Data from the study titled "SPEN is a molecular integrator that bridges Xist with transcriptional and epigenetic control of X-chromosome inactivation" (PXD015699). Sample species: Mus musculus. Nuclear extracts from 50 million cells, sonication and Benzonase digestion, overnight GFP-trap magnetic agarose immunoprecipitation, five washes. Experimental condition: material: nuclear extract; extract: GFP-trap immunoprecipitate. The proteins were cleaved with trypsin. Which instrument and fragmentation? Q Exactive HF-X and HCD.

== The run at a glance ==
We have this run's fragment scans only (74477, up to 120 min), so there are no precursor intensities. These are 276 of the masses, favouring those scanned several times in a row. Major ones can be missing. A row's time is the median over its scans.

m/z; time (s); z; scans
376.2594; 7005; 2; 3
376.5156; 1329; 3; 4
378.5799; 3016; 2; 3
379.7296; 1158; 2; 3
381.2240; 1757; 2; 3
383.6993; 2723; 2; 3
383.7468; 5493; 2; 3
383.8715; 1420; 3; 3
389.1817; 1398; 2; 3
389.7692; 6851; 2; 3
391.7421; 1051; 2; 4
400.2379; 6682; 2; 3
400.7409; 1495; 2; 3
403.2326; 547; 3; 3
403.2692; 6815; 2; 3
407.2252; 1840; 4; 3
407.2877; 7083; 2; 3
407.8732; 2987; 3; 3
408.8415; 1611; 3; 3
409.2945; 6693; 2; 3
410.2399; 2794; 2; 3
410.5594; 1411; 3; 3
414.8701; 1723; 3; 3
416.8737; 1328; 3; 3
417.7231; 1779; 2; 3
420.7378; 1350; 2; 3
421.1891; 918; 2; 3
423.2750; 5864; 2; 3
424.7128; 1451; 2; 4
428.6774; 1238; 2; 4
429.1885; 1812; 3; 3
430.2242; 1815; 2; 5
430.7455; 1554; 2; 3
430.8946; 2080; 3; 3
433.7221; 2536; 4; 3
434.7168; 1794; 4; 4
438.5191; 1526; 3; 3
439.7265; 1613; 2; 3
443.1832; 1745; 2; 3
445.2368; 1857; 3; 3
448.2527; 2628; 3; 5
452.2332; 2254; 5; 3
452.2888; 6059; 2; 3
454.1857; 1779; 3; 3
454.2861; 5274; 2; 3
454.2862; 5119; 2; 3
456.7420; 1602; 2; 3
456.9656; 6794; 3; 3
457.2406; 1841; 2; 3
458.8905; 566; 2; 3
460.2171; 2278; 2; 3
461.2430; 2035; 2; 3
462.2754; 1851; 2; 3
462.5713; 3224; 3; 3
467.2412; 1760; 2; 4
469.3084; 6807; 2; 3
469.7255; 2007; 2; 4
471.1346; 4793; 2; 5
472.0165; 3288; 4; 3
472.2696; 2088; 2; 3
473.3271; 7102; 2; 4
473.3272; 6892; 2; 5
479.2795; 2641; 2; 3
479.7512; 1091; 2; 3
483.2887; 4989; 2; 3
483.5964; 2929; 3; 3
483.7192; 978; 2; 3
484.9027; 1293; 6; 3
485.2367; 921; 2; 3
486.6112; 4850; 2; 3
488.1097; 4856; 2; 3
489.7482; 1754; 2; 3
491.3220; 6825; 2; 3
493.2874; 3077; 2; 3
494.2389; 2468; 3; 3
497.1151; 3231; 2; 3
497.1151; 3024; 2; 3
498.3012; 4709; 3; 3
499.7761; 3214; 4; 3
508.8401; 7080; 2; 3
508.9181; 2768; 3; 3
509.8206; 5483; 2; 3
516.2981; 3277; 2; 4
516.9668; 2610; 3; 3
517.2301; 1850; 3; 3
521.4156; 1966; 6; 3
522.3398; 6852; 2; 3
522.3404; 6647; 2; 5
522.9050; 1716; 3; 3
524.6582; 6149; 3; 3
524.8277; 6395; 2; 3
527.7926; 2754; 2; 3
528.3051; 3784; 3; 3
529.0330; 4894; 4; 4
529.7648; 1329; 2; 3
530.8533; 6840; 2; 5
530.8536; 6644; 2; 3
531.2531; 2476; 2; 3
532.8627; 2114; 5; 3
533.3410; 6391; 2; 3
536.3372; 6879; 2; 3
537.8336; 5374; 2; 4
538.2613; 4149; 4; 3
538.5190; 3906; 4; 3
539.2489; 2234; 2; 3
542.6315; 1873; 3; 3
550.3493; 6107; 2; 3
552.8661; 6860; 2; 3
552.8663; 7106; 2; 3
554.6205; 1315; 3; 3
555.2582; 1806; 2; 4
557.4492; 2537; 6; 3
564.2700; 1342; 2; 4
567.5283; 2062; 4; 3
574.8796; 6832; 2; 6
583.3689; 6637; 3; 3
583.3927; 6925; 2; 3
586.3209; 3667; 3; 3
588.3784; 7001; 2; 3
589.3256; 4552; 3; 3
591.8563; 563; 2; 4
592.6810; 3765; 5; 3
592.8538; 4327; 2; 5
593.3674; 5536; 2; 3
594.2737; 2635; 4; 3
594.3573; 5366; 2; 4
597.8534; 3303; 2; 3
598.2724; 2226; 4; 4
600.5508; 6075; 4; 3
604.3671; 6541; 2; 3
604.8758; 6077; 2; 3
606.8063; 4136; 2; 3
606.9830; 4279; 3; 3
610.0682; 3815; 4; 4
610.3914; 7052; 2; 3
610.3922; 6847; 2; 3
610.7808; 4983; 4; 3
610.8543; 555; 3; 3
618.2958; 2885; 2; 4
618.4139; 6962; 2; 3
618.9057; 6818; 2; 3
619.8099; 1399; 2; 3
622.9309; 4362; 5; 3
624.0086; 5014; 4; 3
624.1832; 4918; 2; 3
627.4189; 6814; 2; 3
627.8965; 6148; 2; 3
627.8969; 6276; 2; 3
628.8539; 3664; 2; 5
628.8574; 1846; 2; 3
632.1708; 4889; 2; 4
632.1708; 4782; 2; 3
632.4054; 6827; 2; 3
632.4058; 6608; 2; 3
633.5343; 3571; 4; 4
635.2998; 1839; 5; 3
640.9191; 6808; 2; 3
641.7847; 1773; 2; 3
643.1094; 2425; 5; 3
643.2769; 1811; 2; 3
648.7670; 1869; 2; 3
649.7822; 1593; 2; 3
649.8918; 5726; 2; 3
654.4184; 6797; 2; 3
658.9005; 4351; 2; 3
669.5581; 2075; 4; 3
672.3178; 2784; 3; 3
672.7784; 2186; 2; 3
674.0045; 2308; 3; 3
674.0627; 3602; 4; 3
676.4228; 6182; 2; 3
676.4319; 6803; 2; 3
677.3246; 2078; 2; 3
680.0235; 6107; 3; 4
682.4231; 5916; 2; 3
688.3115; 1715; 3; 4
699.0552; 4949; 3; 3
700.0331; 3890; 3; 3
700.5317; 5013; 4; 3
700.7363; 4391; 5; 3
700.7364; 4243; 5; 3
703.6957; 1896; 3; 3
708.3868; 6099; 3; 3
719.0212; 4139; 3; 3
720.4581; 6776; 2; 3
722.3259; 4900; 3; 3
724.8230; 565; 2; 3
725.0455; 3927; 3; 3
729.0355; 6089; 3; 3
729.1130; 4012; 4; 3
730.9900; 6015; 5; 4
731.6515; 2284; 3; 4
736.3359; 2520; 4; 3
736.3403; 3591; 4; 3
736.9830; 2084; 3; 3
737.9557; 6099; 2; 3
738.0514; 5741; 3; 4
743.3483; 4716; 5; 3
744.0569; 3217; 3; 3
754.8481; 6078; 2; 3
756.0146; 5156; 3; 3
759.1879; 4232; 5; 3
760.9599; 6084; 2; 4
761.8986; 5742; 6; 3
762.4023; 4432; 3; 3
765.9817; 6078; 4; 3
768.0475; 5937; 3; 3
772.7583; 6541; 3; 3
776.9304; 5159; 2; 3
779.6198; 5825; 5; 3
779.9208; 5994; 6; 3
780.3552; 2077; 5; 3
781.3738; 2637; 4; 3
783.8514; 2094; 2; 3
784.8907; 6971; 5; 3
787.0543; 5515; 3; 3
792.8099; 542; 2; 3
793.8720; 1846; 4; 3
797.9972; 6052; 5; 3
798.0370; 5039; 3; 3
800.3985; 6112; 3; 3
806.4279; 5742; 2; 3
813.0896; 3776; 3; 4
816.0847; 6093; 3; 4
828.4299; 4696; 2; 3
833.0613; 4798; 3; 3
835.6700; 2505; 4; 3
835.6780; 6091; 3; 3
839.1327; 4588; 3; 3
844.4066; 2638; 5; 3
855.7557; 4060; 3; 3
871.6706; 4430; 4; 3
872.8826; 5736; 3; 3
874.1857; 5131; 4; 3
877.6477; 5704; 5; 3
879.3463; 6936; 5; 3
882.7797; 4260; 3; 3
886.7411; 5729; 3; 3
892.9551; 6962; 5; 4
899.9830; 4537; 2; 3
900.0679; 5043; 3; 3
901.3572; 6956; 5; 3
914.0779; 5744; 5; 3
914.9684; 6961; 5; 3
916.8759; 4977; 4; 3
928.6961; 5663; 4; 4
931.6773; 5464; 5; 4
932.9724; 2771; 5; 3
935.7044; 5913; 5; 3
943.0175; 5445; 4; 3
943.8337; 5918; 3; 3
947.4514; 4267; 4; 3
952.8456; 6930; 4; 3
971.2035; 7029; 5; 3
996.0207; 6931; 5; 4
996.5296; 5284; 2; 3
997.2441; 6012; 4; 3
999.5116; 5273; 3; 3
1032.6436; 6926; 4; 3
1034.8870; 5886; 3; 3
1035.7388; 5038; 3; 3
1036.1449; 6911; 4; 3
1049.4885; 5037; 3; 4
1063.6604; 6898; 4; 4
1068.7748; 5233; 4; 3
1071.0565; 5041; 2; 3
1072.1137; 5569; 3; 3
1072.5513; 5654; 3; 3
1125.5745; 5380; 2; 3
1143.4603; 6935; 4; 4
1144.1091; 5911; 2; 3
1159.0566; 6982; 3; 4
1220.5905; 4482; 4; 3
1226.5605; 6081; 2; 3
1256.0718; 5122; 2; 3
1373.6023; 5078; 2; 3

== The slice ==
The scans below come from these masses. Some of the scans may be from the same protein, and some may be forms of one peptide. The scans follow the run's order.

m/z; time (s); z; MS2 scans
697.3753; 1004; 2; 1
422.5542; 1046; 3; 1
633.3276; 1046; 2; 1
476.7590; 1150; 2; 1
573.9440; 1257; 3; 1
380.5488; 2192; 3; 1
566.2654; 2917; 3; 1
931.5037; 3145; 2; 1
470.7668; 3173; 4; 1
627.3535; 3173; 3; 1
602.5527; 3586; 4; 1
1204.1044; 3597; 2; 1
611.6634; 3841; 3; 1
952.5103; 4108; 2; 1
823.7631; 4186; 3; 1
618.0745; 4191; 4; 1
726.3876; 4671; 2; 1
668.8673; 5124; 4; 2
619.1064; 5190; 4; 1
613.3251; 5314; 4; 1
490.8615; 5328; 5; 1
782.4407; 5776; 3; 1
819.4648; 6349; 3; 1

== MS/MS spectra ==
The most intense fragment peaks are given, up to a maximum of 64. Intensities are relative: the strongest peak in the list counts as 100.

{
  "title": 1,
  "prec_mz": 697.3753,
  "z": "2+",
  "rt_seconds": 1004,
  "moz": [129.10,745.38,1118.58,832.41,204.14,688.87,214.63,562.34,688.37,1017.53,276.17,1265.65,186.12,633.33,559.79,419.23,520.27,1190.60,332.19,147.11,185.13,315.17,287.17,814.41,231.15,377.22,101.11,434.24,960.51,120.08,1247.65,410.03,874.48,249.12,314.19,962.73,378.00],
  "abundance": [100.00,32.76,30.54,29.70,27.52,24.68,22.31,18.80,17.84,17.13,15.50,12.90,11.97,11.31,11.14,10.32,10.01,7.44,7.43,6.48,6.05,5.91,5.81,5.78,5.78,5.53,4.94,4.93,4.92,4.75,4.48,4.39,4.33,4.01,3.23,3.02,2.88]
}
Assigned peaks:
101.11,a1
120.08,imm F
129.10,y1-18
147.11,y1
186.12,y2-18
204.14,y2
249.12,int(FT)
276.17,b2
287.17,int(TGK)
314.19,y3-18
315.17,y3-17
332.19,y3
377.22,b3
419.23,y4
434.24,b4
520.27,y5
559.79,y11^2+
562.34,b5
633.33,y12^2+
688.37,precursor-18^2+
688.87,precursor-17^2+
745.38,y7
814.41,y8-18
832.41,y8
874.48,b8
960.51,y9
1017.53,y10
1118.58,y11
1190.60,b11
1247.65,b12
1265.65,y12
Sequences that fit:
#1 KFTGKSPQTSQGK - 99%

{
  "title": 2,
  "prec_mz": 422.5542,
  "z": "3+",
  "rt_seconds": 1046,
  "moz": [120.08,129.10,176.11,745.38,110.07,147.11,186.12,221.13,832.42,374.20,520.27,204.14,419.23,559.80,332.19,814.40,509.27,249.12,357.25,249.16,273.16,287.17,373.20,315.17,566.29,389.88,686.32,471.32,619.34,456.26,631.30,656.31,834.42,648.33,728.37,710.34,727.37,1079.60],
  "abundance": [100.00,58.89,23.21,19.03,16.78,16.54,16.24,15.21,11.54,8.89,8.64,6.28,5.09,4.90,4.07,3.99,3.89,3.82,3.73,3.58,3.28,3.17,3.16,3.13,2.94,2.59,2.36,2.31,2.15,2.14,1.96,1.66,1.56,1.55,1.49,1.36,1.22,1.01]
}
Relative to scan 1, the neutral mass is about 128.10 Da lighter. Recurring here: that scan's y1, y2, y3, y4, y5, y7, y8 and y11^2+. Moved by the same mass: that scan's b3 to 249.12 (b2 here).
Assigned peaks:
120.08,imm F
129.10,y1-18
147.11,y1
186.12,y2-18
204.14,y2
221.13,a2
249.12,b2
273.16,int(GKS)
287.17,int(TGK)
315.17,y3-17
332.19,y3
373.20,y7^2+
374.20,int(TGKS)
419.23,y4
509.27,y10^2+
520.27,y5
559.80,y11^2+
631.30,y6-17
648.33,y6
727.37,y7-18
745.38,y7
814.40,y8-18
832.42,y8
Sequences that fit:
#1 FTGKSPQTSQGK - 99%

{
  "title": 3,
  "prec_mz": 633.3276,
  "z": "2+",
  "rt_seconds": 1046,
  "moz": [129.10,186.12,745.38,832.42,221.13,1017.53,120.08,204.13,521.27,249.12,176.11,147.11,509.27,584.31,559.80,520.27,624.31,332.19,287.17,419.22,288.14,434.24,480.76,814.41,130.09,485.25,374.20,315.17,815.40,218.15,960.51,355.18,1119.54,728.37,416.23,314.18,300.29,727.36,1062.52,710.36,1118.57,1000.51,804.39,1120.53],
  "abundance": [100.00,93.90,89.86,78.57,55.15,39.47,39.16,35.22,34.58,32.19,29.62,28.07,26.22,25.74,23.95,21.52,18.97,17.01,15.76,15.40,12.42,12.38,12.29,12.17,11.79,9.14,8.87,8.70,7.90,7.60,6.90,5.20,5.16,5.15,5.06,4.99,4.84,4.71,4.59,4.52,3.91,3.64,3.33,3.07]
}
Same neutral mass as scan 2, at another charge and at about the same time. Recurring here: that scan's y2, y3, y4, y5, y7, y8, y10^2+ and y11^2+.
Assigned peaks:
120.08,imm F
129.10,y1-18
130.09,y1-17
147.11,y1
186.12,y2-18
204.13,y2
221.13,a2
249.12,b2
287.17,int(TGK)
288.14,b3-18
314.18,y3-18
315.17,y3-17
332.19,y3
374.20,int(TGKS)
416.23,b4-18
419.22,y4
434.24,b4
480.76,y9^2+
509.27,y10^2+
520.27,y5
521.27,b5
559.80,y11^2+
728.37,b7-18
745.38,y7
814.41,y8-18
815.40,y8-17
832.42,y8
960.51,y9
1000.51,y10-17
1017.53,y10
1062.52,b10
1118.57,y11
1119.54,b11
Sequences that fit:
#1 FTGKSPQTSQGK - 99%

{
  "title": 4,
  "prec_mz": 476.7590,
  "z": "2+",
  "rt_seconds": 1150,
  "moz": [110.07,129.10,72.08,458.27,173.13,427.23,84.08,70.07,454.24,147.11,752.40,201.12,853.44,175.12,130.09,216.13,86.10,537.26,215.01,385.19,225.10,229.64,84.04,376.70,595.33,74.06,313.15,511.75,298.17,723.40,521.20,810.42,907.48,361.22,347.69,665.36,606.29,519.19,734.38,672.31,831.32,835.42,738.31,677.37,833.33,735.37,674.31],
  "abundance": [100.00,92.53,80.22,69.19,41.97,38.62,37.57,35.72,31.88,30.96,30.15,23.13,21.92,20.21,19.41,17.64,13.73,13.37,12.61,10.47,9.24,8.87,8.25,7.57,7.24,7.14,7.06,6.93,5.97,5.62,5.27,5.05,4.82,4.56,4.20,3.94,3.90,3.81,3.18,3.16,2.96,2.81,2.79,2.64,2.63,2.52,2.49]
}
Assigned peaks:
72.08,imm V
74.06,imm T
84.04,imm E-18
84.08,imm K-17
129.10,y1-18
130.09,y1-17
147.11,y1
173.13,a2
201.12,b2
376.70,y6^2+
427.23,y7^2+
537.26,y4
665.36,y5
677.37,b6
734.38,y6-18
735.37,y6-17
752.40,y6
835.42,y7-18
853.44,y7
Sequences that fit:
#1 VTSKNFEK - 99%

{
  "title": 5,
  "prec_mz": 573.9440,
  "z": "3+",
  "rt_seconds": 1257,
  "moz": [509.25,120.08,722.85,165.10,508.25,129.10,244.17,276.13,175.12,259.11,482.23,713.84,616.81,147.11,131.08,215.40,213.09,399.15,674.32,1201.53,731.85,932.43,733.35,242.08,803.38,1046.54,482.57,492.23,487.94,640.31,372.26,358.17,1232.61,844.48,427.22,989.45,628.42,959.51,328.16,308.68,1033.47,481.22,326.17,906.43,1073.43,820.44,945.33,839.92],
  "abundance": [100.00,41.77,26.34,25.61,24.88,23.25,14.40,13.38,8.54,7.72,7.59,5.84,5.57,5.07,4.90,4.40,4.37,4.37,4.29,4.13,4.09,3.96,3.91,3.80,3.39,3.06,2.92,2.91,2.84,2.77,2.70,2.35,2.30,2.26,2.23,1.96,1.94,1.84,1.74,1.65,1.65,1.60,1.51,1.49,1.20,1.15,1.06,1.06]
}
Assigned peaks:
120.08,imm F
129.10,y1-18
147.11,y1
244.17,y2
259.11,b2-17
276.13,b2
372.26,y3
399.15,int(PDGE)
482.23,y14^3+
616.81,y12^2+
628.42,y6
674.32,y13^2+
713.84,y14-18^2+
722.85,y14^2+
844.48,y8
959.51,y9
1046.54,y10
1232.61,y12
Sequences that fit:
#1 FQPDGESDESGAKKPK - 99%

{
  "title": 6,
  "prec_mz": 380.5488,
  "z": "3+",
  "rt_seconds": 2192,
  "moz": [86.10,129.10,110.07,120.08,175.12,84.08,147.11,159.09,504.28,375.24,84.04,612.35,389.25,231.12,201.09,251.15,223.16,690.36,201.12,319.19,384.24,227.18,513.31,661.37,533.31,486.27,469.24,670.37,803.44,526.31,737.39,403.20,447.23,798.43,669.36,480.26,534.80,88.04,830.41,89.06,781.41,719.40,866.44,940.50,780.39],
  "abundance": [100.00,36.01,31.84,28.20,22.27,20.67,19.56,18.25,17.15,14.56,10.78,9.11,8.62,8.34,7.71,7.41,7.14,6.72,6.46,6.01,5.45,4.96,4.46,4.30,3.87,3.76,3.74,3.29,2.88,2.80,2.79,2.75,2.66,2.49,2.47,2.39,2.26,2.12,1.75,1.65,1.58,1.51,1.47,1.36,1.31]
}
Assigned peaks:
84.04,imm E-18
84.08,imm K-17
86.10,imm L/I
110.07,imm H
159.09,imm W
175.12,y1
201.12,int(SL)
223.16,int(HI-28)
251.15,int(HI)
319.19,b3-18
375.24,y3
486.27,y4-18
504.28,y4
690.36,y5
803.44,y6
940.50,y7
Sequences that fit:
#1 AKHIWESLR - 99%

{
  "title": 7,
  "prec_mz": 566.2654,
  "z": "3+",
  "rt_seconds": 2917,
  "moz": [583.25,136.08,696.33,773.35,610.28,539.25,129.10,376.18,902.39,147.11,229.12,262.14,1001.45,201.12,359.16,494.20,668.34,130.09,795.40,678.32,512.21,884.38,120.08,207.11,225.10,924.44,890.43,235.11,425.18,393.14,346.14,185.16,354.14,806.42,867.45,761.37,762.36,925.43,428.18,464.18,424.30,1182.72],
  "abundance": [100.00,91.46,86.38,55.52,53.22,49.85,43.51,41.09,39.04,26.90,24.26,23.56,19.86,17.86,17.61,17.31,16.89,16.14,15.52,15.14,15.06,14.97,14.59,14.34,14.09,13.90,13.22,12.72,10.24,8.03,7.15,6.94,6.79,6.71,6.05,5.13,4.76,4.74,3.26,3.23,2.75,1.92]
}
Assigned peaks:
129.10,y1-18
130.09,y1-17
136.08,imm Y
147.11,y1
201.12,int(VE-28)
207.11,int(YA-28)
225.10,b2
229.12,int(VE)
235.11,int(YA)
262.14,y2
354.14,b3
359.16,y3-17
376.18,y3
393.14,int(YND)
425.18,b4
464.18,int(AYND)
494.20,b5-18
512.21,b5
539.25,y4
583.25,b6
610.28,y5
668.34,a7
678.32,b7-18
696.33,b7
773.35,y6
795.40,b8
884.38,y7-18
902.39,y7
924.44,b9
1001.45,y8
Sequences that fit:
#1 HSEASAIVEYAYNDK - 99%

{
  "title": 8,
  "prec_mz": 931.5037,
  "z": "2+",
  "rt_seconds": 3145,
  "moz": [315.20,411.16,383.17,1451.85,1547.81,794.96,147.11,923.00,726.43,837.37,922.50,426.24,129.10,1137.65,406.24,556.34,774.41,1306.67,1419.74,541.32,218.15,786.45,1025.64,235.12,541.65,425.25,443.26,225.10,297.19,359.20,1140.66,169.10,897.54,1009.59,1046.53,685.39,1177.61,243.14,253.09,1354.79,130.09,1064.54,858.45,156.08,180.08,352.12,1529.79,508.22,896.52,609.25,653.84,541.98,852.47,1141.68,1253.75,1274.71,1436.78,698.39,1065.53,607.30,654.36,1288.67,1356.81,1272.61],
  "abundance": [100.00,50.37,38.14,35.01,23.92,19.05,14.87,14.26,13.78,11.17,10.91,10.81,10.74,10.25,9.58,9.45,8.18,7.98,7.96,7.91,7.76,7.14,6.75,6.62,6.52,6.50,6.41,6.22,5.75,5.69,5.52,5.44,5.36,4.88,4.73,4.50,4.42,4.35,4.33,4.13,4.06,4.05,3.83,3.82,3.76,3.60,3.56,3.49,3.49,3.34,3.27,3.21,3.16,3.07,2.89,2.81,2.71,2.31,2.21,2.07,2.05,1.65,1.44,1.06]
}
Assigned peaks:
129.10,y1-18
130.09,y1-17
147.11,y1
169.10,int(PA)
218.15,y2
225.10,int(DH-28)
235.12,int(HP)
253.09,int(DH)
297.19,y3-18
315.20,y3
383.17,a4
411.16,b4
425.25,y4-18
426.24,y4-17
443.26,y4
508.22,b5
556.34,y5
653.84,b12^2+
685.39,y6
726.43,y13^2+
774.41,b14^2+
786.45,y14-17^2+
794.96,y14^2+
837.37,b8
852.47,y15^2+
858.45,b16^2+
897.54,y8
922.50,precursor-18^2+
923.00,precursor-17^2+
1025.64,y9
1046.53,b10-18
1064.54,b10
1140.66,y10
1177.61,b11
1253.75,y11
1306.67,b12
1354.79,y12
1419.74,b13
1451.85,y13
1529.79,b14-18
1547.81,b14
Sequences that fit:
#1 SADHPTLDKVLELQPAK - 99%

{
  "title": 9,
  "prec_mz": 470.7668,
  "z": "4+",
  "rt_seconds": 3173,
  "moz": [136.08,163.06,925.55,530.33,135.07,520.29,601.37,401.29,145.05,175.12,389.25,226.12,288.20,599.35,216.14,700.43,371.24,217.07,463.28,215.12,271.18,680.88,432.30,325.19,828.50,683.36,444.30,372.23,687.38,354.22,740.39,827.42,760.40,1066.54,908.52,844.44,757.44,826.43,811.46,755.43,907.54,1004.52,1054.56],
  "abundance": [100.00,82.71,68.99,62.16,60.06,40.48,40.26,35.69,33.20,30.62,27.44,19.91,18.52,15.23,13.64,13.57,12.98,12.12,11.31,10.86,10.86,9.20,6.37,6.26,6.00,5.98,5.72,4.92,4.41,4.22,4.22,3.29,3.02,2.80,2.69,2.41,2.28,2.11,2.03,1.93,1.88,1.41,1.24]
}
Assigned peaks:
136.08,imm Y
175.12,y1
216.14,int(SK)
226.12,int(PQ)
271.18,y2-17
288.20,y2
325.19,int(PQV)
371.24,b3-18
372.23,b3-17
389.25,b3
401.29,y3
463.28,y8^2+
520.29,b4
530.33,y4
599.35,y11^2+
601.37,y5
680.88,y12^2+
683.36,b5
700.43,y6
827.42,b7
907.54,y8-18
908.52,y8-17
925.55,y8
Sequences that fit:
#1 KFLMYGSKPQVAEIIR - 99%

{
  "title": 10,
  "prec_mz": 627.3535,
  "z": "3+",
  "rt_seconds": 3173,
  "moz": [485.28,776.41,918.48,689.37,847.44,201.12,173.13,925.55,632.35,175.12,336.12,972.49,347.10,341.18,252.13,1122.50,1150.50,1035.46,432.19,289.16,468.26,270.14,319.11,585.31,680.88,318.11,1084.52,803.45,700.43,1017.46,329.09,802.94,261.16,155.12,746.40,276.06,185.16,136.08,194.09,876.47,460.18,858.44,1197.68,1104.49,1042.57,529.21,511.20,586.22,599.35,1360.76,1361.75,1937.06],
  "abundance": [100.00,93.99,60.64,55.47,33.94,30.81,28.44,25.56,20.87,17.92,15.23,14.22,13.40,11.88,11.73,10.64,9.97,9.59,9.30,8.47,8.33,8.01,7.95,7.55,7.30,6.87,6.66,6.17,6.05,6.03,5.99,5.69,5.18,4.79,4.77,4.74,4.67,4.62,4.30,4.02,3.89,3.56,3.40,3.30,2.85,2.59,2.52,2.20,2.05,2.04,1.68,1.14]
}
The same neutral mass as scan 9, in a different charge state and at about the same time. The peaks in common include scan 9's y1, y6, y8, y11^2+ and y12^2+.
Assigned peaks:
136.08,imm Y
175.12,y1
252.13,b4-17^2+
599.35,y11^2+
680.88,y12^2+
700.43,y6
746.40,y13^2+
802.94,y14^2+
803.45,y14^2+ M+1
876.47,y15^2+
925.55,y8
1197.68,y11
1360.76,y12
Sequences that fit:
#1 KFLMYGSKPQVAEIIR - 90%

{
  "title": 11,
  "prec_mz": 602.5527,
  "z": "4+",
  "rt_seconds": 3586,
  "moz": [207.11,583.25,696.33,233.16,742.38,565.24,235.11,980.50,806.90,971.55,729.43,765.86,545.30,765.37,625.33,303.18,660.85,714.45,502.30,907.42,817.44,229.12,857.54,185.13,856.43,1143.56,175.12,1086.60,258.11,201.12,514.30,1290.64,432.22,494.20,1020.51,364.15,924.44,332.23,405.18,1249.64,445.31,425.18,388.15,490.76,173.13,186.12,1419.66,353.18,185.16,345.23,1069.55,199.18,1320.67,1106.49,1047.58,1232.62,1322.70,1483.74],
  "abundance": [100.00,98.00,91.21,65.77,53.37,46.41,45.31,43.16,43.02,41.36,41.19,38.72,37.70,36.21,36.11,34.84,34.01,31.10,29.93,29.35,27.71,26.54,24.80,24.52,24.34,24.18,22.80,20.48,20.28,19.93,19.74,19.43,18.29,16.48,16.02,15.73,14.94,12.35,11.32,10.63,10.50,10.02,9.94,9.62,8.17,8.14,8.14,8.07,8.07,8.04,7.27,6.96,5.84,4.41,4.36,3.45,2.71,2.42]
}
Relative to scan 7, this peptide measures about 710.41 Da heavier. The peaks in common include scan 7's b4, b6, b7 and b9. Shifted by that mass: scan 7's y3 to 1086.60 (y9 here), y4 to 1249.64 (y10 here), y5 to 1320.67 (y11 here), y6 to 1483.74 (y12 here).
Assigned peaks:
175.12,y1
185.13,int(AI)
201.12,int(VE-28)
207.11,int(YA-28)
229.12,int(VE)
235.11,int(YA)
258.11,int(EQ)
303.18,y2
364.15,int(EYA)
425.18,b4
432.22,y3
494.20,b5-18
545.30,y4
565.24,b6-18
583.25,b6
625.33,y10^2+
660.85,y11^2+
696.33,b7
729.43,y6
742.38,y12^2+
806.90,y13^2+
856.43,y14^2+
924.44,b9
1069.55,y9-17
1086.60,y9
1232.62,y10-17
1249.64,y10
1320.67,y11
1483.74,y12
Sequences that fit:
#1 HSEASAIVEYAYNDKAILEQR - 99%

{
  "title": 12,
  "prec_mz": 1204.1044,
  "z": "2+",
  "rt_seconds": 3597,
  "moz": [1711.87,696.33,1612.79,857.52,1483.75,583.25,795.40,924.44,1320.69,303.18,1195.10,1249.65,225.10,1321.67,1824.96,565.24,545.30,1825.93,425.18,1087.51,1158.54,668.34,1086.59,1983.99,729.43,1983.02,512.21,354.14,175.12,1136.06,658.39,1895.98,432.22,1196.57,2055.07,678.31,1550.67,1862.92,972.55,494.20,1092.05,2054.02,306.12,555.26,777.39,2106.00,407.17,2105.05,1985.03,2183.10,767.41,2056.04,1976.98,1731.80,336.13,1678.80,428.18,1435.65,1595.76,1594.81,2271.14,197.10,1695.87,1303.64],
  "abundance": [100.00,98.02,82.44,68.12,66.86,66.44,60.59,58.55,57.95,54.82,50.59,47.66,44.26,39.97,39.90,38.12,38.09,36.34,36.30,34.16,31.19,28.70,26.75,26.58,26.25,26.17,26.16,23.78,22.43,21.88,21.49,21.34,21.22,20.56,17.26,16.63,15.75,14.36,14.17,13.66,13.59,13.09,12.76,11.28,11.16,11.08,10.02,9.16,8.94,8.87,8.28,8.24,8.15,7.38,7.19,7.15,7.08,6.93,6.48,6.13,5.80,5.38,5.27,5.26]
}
The same neutral mass as scan 11, in a different charge state and at about the same time. The peaks in common include that scan's y2, y3, y4, y6, y9, y10, y11 and y12.
Assigned peaks:
175.12,y1
197.10,a2
225.10,b2
303.18,y2
336.13,b3-18
354.14,b3
407.17,b4-18
425.18,b4
432.22,y3
494.20,b5-18
512.21,b5
545.30,y4
565.24,b6-18
583.25,b6
658.39,y5
668.34,a7
678.31,b7-18
696.33,b7
729.43,y6
767.41,a8
777.39,b8-18
795.40,b8
857.52,y7
924.44,b9
972.55,y8
1086.59,y9
1087.51,b10
1092.05,y19^2+
1158.54,b11
1195.10,precursor-18^2+
1249.65,y10
1320.69,y11
1435.65,b13
1483.75,y12
1550.67,b14
1595.76,y13-17
1612.79,y13
1711.87,y14
1731.80,b16-18
1824.96,y15
1895.98,y16
1983.02,y17
2183.10,y19
Sequences that fit:
#1 HSEASAIVEYAYNDKAILEQR - 90%

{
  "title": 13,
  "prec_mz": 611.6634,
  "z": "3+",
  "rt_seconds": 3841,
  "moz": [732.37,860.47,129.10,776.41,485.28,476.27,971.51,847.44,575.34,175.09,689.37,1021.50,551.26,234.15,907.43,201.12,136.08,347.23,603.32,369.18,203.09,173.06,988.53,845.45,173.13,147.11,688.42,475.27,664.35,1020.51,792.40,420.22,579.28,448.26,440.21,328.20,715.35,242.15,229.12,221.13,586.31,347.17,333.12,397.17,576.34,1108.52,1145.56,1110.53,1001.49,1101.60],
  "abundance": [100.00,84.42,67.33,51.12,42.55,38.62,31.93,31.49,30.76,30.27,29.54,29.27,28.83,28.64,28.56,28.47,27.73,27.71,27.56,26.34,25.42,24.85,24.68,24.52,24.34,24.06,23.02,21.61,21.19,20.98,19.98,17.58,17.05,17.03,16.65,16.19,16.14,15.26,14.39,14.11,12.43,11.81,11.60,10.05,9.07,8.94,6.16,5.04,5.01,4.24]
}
Assigned peaks:
129.10,y1-18
147.11,y1
173.06,int(GD)
173.13,int(LS-28)
201.12,int(LS)
229.12,int(DL)
234.15,y2
242.15,int(LQ)
328.20,b3
347.17,int(QAF)
347.23,y3
475.27,b4
476.27,y4
575.34,y5
603.32,b5
688.42,y6
715.35,b6-17
732.37,b6
845.45,b7
860.47,y8
971.51,y9-17
988.53,y9
1145.56,b10
Sequences that fit:
#1 KQAFQELQGDLVELSK - 99%
Probably co-isolated: AMLDQLMGTSR (2+), giving b2 203.09, y4 420.22, y5 551.26, y7 792.40, y8 907.43

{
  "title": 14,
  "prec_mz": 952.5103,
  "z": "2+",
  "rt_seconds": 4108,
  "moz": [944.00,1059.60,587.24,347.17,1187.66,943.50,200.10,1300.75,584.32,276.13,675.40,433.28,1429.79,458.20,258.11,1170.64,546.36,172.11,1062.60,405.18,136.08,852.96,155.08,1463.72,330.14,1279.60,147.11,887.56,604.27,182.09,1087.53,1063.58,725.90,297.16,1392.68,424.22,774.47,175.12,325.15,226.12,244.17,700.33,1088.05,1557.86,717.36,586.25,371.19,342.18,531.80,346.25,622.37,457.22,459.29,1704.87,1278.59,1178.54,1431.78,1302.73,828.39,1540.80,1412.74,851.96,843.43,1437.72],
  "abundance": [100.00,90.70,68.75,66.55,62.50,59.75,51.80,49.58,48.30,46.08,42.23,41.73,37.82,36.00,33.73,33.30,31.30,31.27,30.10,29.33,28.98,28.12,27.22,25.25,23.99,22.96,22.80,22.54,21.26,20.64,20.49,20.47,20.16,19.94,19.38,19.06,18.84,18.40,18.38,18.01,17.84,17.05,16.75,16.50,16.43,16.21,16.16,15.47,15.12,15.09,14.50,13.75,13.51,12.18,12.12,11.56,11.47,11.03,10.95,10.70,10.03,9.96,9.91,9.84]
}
Assigned peaks:
147.11,y1
172.11,a2
182.09,b2-18
200.10,b2
258.11,int(QE)
276.13,int(FQ)
330.14,b3-17
346.25,y3
347.17,b3
371.19,int(QEL)
405.18,int(FQE)
433.28,y4
457.22,b4-18
458.20,b4-17
546.36,y5
587.24,b5-17
604.27,b5
675.40,y6
700.33,b6-17
717.36,b6
774.47,y7
828.39,b7-17
852.96,y15^2+
887.56,y8
943.50,precursor-18^2+
944.00,precursor-17^2+
1059.60,y10
1170.64,y11-17
1187.66,y11
1300.75,y12
1429.79,y13
1557.86,y14
Sequences that fit:
#1 QAFQELQGDLVELSKAK - 99%

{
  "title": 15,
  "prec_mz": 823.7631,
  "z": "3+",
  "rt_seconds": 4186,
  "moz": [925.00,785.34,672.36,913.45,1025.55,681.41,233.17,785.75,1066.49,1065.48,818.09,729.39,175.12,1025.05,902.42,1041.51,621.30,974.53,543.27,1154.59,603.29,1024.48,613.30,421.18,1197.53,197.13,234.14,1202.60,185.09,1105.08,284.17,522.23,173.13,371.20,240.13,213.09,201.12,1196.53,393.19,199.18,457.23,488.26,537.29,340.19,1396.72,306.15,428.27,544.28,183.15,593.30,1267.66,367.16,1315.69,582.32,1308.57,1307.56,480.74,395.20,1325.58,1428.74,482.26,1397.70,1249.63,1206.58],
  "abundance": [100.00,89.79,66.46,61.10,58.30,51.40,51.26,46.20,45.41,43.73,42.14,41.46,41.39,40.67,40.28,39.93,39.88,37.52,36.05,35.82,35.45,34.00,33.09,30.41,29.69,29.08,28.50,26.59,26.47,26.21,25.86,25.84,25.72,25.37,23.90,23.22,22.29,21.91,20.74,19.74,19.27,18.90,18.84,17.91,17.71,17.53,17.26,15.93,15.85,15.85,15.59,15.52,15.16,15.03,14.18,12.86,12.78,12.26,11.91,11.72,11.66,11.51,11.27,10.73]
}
Assigned peaks:
173.13,int(TV-28)
185.09,a2
197.13,int(VP)
201.12,int(TV)
213.09,b2
234.14,y2
306.15,int(PAH)
340.19,int(PEL)
371.20,y3
393.19,y8^2+
421.18,b4
457.23,y9^2+
480.74,b9^2+
522.23,b5
537.29,b10^2+
582.32,int(PELIE)
593.30,a6
603.29,b6-18
613.30,y6
621.30,b6
729.39,y20^3+
785.34,y8
818.09,precursor-17^3+
913.45,y9
925.00,y17^2+
974.53,y18^2+
1024.48,y10-17
1025.05,y19^2+
1025.55,y19^2+ M+1
1041.51,y10
1154.59,y11
1202.60,b11
1267.66,y12
1315.69,b12
1396.72,y13
Sequences that fit:
#1 DPAHTVPELIELLQKGDGNAHSK - 99%
Probably co-isolated: QLKEQQEMQQMYDMIMQHK (3+), giving y2 284.17, y4 543.27, y7 902.42, y8 1065.48, y9 1196.53

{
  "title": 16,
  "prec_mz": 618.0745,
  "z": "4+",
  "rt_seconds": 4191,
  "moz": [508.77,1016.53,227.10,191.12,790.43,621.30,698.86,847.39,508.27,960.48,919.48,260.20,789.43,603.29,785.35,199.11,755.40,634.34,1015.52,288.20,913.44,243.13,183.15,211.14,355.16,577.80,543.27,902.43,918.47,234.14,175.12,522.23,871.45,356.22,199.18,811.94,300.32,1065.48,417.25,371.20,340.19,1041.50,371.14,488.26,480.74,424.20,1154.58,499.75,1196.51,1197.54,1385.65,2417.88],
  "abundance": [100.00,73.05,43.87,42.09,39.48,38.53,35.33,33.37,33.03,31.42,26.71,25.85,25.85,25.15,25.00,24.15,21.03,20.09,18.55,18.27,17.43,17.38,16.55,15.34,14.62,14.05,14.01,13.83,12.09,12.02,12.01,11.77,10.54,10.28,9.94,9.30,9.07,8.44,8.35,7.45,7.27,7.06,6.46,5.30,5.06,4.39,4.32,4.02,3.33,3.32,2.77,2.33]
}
The same neutral mass as scan 15, at another charge and at about the same time. Recurring here: that scan's b6, b9^2+, y2, y3, y8, y9, y10 and y11.
Assigned peaks:
234.14,y2
340.19,int(PEL)
356.22,int(ELI)
371.20,y3
424.20,b8^2+
480.74,b9^2+
522.23,b5
577.80,y11^2+
603.29,b6-18
621.30,b6
634.34,y12^2+
698.86,y13^2+
755.40,y14^2+
785.35,y8
811.94,y15^2+
847.39,b8
913.44,y9
960.48,b9
1041.50,y10
1154.58,y11
Sequences that fit:
#1 DPAHTVPELIELLQKGDGNAHSK - 99%
Probably co-isolated: AFPEQMLELR (2+), giving y1 175.12, y2 288.20, y3 417.25, y6 789.43, y7 918.47, y8 1015.52

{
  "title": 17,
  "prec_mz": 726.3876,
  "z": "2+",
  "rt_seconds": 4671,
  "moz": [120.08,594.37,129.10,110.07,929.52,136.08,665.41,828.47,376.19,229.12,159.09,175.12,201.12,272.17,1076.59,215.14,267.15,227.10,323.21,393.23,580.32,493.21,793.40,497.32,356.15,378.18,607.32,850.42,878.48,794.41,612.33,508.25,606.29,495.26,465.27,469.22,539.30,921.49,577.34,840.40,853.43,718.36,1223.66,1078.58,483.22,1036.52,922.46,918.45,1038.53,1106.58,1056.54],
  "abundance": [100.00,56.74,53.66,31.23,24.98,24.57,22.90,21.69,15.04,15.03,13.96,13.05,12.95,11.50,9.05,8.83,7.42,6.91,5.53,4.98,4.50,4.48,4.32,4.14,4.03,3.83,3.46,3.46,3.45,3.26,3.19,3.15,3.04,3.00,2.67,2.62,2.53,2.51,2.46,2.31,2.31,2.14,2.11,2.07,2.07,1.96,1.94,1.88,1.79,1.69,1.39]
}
Assigned peaks:
120.08,imm F
136.08,imm Y
175.12,y1
201.12,a2
229.12,b2
272.17,y2
323.21,int(PPK)
376.19,b3
465.27,y8^2+
483.22,int(FTYA)
497.32,y4
577.34,y5-17
594.37,y5
606.29,b5-18
612.33,y10^2+
665.41,y6
828.47,y7
840.40,b7-18
929.52,y8
1076.59,y9
1223.66,y10
Sequences that fit:
#1 LDFFTYAPPKPR - 99%

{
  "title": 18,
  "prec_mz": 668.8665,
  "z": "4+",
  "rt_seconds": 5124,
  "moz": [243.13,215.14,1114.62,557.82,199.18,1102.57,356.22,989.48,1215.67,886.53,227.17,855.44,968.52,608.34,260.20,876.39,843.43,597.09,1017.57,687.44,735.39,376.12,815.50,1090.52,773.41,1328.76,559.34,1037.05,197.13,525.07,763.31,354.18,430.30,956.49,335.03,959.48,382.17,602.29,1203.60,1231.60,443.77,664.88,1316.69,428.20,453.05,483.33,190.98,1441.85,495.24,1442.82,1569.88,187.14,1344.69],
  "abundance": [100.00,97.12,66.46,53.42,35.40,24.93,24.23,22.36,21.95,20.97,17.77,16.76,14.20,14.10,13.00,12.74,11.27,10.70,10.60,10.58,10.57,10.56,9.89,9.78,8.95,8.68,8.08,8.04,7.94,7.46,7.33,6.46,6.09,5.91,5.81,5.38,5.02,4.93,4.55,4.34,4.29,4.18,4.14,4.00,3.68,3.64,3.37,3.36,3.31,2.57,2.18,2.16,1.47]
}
Assigned peaks:
199.18,int(LI-28)
215.14,a2
227.17,int(LI)
243.13,b2
260.20,y2
356.22,b3
376.12,int(MDE)
428.20,int(PMAQ)
430.30,y4
443.77,y8^2+
483.33,int(KQIL)
557.82,y10^2+
559.34,y5
608.34,y11^2+
664.88,y12^2+
687.44,y6
735.39,y19^3+
815.50,y7
886.53,y8
1017.57,y9
1037.05,y18^2+
1102.57,y19^2+
1114.62,y10
1203.60,a10
1215.67,y11
1231.60,b10
1316.69,a11
1328.76,y12
1344.69,b11
1441.85,y13
Sequences that fit:
#1 LELIMDEMKQILTPMAQKEAVIK - 99%

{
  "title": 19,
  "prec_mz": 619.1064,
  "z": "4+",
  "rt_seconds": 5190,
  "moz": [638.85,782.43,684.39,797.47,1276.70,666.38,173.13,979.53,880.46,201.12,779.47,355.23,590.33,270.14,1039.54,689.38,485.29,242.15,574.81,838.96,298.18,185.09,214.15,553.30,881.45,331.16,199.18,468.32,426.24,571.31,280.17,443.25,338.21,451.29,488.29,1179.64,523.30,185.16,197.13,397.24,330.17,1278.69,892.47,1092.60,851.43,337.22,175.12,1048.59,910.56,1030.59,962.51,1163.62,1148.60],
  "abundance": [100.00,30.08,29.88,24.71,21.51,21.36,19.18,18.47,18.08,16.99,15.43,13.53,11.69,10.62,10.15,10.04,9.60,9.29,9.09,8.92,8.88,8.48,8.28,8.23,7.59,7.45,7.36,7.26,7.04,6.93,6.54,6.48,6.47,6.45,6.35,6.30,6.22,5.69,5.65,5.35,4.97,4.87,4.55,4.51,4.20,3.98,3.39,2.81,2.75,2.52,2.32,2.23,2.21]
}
Assigned peaks:
173.13,int(IS-28)
185.09,int(PS)
201.12,int(IS)
214.15,a2
242.15,b2
280.17,int(SLP-18)
298.18,int(SLP)
330.17,int(ISE)
337.22,b3-18
338.21,b3-17
355.23,b3
397.24,int(PSIV)
426.24,y11^3+
443.25,int(IISE)
451.29,b4-17
468.32,b4
523.30,y4
590.33,y10^2+
638.85,y11^2+
666.38,b6-18
684.39,b6
779.47,b7-18
782.43,y14^2+
797.47,b7
838.96,y15^2+
880.46,y7
910.56,b8
962.51,y8-17
979.53,y8
1048.59,b19-18^2+
1179.64,y10
1276.70,y11
Sequences that fit:
#1 QIIISEIISSLPSIVNDKYGRK - 99%

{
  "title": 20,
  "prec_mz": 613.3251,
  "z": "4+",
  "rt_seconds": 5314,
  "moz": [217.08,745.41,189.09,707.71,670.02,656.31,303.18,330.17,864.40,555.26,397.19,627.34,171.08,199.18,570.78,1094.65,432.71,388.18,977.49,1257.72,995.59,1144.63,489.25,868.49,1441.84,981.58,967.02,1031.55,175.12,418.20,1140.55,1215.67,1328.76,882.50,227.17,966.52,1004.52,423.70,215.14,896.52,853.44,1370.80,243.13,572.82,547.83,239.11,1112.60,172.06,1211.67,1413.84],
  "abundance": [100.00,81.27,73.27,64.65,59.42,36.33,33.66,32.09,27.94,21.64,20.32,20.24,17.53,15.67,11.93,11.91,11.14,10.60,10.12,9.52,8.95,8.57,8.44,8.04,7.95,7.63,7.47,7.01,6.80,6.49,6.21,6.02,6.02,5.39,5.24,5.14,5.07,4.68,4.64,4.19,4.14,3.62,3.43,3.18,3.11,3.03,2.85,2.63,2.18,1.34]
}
Assigned peaks:
175.12,y1
189.09,a2
199.18,int(LI-28)
215.14,int(EL-28)
217.08,b2
227.17,int(LI)
239.11,int(HT)
243.13,int(EL)
303.18,y3
330.17,b3
388.18,y7-18^2+
397.19,y7^2+
418.20,y4
423.70,y8-18^2+
432.71,y8^2+
489.25,y9^2+
555.26,y5
570.78,y10^2+
656.31,y6
670.02,y18^3+
707.71,y19^3+
745.41,y20^3+
864.40,y8
977.49,y9
1004.52,y18^2+
1112.60,b10
1140.55,y10
1211.67,b11
Sequences that fit:
#1 SELIEAIREAVVYLAHTHDGAR - 99%

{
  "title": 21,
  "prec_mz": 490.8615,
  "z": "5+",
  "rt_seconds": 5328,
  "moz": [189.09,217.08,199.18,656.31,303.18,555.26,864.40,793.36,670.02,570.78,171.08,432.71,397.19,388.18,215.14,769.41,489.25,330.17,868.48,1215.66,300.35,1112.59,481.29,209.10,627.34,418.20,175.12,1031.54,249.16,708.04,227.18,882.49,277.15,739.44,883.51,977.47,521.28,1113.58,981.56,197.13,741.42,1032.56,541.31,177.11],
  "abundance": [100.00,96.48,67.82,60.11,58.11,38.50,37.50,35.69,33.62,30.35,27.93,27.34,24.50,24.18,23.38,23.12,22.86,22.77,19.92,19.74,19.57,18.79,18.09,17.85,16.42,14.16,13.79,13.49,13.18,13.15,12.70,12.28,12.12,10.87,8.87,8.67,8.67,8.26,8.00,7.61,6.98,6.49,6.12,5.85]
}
Same neutral mass as scan 20, at another charge and at about the same time. Recurring here: that scan's y5, y6, y7^2+, y8, y8^2+, y9^2+, y10^2+ and y18^3+.
Assigned peaks:
175.12,y1
189.09,a2
199.18,int(LI-28)
209.10,int(AH)
217.08,b2
227.18,int(LI)
249.16,int(YL-28)
277.15,int(YL)
303.18,y3
330.17,b3
388.18,y7-18^2+
397.19,y7^2+
418.20,y4
432.71,y8^2+
489.25,y9^2+
521.28,b9^2+
555.26,y5
570.78,y10^2+
656.31,y6
670.02,y18^3+
793.36,y7
864.40,y8
1112.59,b10
Sequences that fit:
#1 SELIEAIREAVVYLAHTHDGAR - 99%

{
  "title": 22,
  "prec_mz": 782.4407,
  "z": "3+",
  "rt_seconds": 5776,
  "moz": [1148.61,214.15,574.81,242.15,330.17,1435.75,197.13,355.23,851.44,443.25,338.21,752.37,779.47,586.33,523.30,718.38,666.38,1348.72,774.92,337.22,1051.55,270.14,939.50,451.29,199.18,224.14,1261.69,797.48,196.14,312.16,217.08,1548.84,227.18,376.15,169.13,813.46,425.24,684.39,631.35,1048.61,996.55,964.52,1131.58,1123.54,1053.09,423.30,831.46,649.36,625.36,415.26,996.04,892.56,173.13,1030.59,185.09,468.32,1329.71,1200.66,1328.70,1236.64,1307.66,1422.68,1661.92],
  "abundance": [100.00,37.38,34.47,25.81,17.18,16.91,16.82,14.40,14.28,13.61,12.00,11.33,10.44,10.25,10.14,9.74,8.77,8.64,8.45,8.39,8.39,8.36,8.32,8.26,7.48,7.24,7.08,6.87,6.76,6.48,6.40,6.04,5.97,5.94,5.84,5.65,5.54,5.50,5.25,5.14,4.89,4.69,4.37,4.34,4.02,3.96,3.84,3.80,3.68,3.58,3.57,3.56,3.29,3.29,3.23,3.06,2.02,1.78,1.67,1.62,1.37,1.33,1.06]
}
Relative to scan 19, the neutral mass is about 128.10 Da lighter. Recurring here: that scan's b2, b3, b4, b6 and b7. Shifted by that mass, divided by the ion's charge: scan 19's y7 to 752.37 (y6 here), y8 to 851.44 (y7 here), y10 to 1051.55 (y9 here), y11 to 1148.61 (y10 here), y11^2+ to 574.81 (y10^2+ here).
Assigned peaks:
185.09,int(PS)
199.18,int(II-28)
214.15,a2
217.08,int(SE)
224.14,b2-18
227.18,int(II)
242.15,b2
312.16,int(ISE-18)
330.17,int(ISE)
337.22,b3-18
338.21,b3-17
355.23,b3
443.25,int(IISE)
451.29,b4-17
468.32,b4
523.30,y4
574.81,y10^2+
631.35,y11^2+
666.38,b6-18
684.39,b6
718.38,y13^2+
752.37,y6
774.92,y14^2+
779.47,b7-18
797.48,b7
831.46,y15^2+
851.44,y7
939.50,y17^2+
964.52,y8
996.04,y18^2+
996.55,y18^2+ M+1
1051.55,y9
1131.58,y10-17
1148.61,y10
1261.69,y11
1348.72,y12
1435.75,y13
1548.84,y14
1661.92,y15
Sequences that fit:
#1 QIIISEIISSLPSIVNDKYGR - 99%

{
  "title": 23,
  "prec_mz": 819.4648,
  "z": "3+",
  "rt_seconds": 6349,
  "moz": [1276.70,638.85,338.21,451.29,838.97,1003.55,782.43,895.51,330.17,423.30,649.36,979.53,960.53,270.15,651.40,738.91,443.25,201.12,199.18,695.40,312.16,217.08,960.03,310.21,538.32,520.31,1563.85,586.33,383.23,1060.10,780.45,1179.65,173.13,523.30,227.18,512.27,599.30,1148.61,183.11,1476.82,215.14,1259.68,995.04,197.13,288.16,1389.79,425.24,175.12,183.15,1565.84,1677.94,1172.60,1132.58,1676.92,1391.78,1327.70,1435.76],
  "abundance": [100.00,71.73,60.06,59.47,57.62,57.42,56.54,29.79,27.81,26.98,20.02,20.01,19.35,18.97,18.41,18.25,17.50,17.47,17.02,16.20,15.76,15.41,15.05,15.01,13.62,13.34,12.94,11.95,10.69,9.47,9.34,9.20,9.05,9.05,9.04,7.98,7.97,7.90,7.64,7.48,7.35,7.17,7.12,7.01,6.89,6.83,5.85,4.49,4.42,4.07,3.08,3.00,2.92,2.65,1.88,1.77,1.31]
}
Relative to scan 19, the neutral mass is about 17.02 Da lighter. The peaks in common include scan 19's y4, y8, y10, y11, y11^2+, y14^2+ and y15^2+. Moved by the same mass: scan 19's b3 to 338.21, b4 to 451.29, b7 to 780.45.
Assigned peaks:
173.13,int(IS-28)
183.11,int(IS-18)
197.13,a2
199.18,int(II-28)
201.12,int(IS)
217.08,int(SE)
227.18,int(II)
270.15,int(ISS-18)
288.16,int(ISS)
310.21,a3
312.16,int(ISE-18)
330.17,int(ISE)
338.21,b3
423.30,a4
443.25,int(IISE)
451.29,b4
520.31,b5-18
523.30,y4
538.32,b5
638.85,y11^2+
649.36,b6-18
651.40,y5
695.40,y12^2+
738.91,y13^2+
780.45,b7
782.43,y14^2+
838.97,y15^2+
895.51,y16^2+
960.03,y17^2+
960.53,y17^2+ M+1
979.53,y8
995.04,y18-17^2+
1003.55,y18^2+
1060.10,y19^2+
1179.65,y10
1259.68,y11-17
1276.70,y11
1389.79,y12
1476.82,y13
1563.85,y14
1676.92,y15
1677.94,y15 M+1
Sequences that fit:
#1 [-17.0265]-QIIISEIISSLPSIVNDKYGRK - 99%

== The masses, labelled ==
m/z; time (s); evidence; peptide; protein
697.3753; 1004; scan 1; KFTGKSPQTSQGK; Pum3
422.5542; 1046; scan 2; FTGKSPQTSQGK; Pum3
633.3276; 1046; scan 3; FTGKSPQTSQGK; Pum3
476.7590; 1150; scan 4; VTSKNFEK; Pum3
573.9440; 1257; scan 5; FQPDGESDESGAKKPK; Pum3
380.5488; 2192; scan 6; AKHIWESLR; Pum3
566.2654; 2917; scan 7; HSEASAIVEYAYNDK; Pum3
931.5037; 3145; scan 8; SADHPTLDKVLELQPAK; Pum3
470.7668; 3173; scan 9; KFLMYGSKPQVAEIIR; Pum3
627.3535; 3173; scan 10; KFLMYGSKPQVAEIIR; Pum3
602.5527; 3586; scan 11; HSEASAIVEYAYNDKAILEQR; Pum3
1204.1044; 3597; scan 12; HSEASAIVEYAYNDKAILEQR; Pum3
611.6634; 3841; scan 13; KQAFQELQGDLVELSK; Pum3
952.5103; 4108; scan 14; QAFQELQGDLVELSKAK; Pum3
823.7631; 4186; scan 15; DPAHTVPELIELLQKGDGNAHSK; Pum3
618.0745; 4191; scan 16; DPAHTVPELIELLQKGDGNAHSK; Pum3
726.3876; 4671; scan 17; LDFFTYAPPKPR; Pum3
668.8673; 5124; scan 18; LELIMDEMKQILTPMAQKEAVIK; Pum3
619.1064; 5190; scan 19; QIIISEIISSLPSIVNDKYGRK; Pum3
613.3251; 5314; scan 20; SELIEAIREAVVYLAHTHDGAR; Pum3
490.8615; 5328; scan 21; SELIEAIREAVVYLAHTHDGAR; Pum3
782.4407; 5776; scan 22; QIIISEIISSLPSIVNDKYGR; Pum3
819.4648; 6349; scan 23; [-17.0265]-QIIISEIISSLPSIVNDKYGRK; Pum3

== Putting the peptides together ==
- Scans 1, 2, 3, 4, 5, 6, 7, 8, 9, 10, 11, 12, 13, 14, 15, 16, 17, 18, 19, 20, 21, 22 and 23: 17 peptides of Pumilio homolog 3 (Pum3, Q8BKS9). These scans cover residues 8-20, 47-54, 93-108, 137-145, 195-212, 220-235, 247-267, 284-323, 332-365, 418-439 and 449-471 of its 647 residues.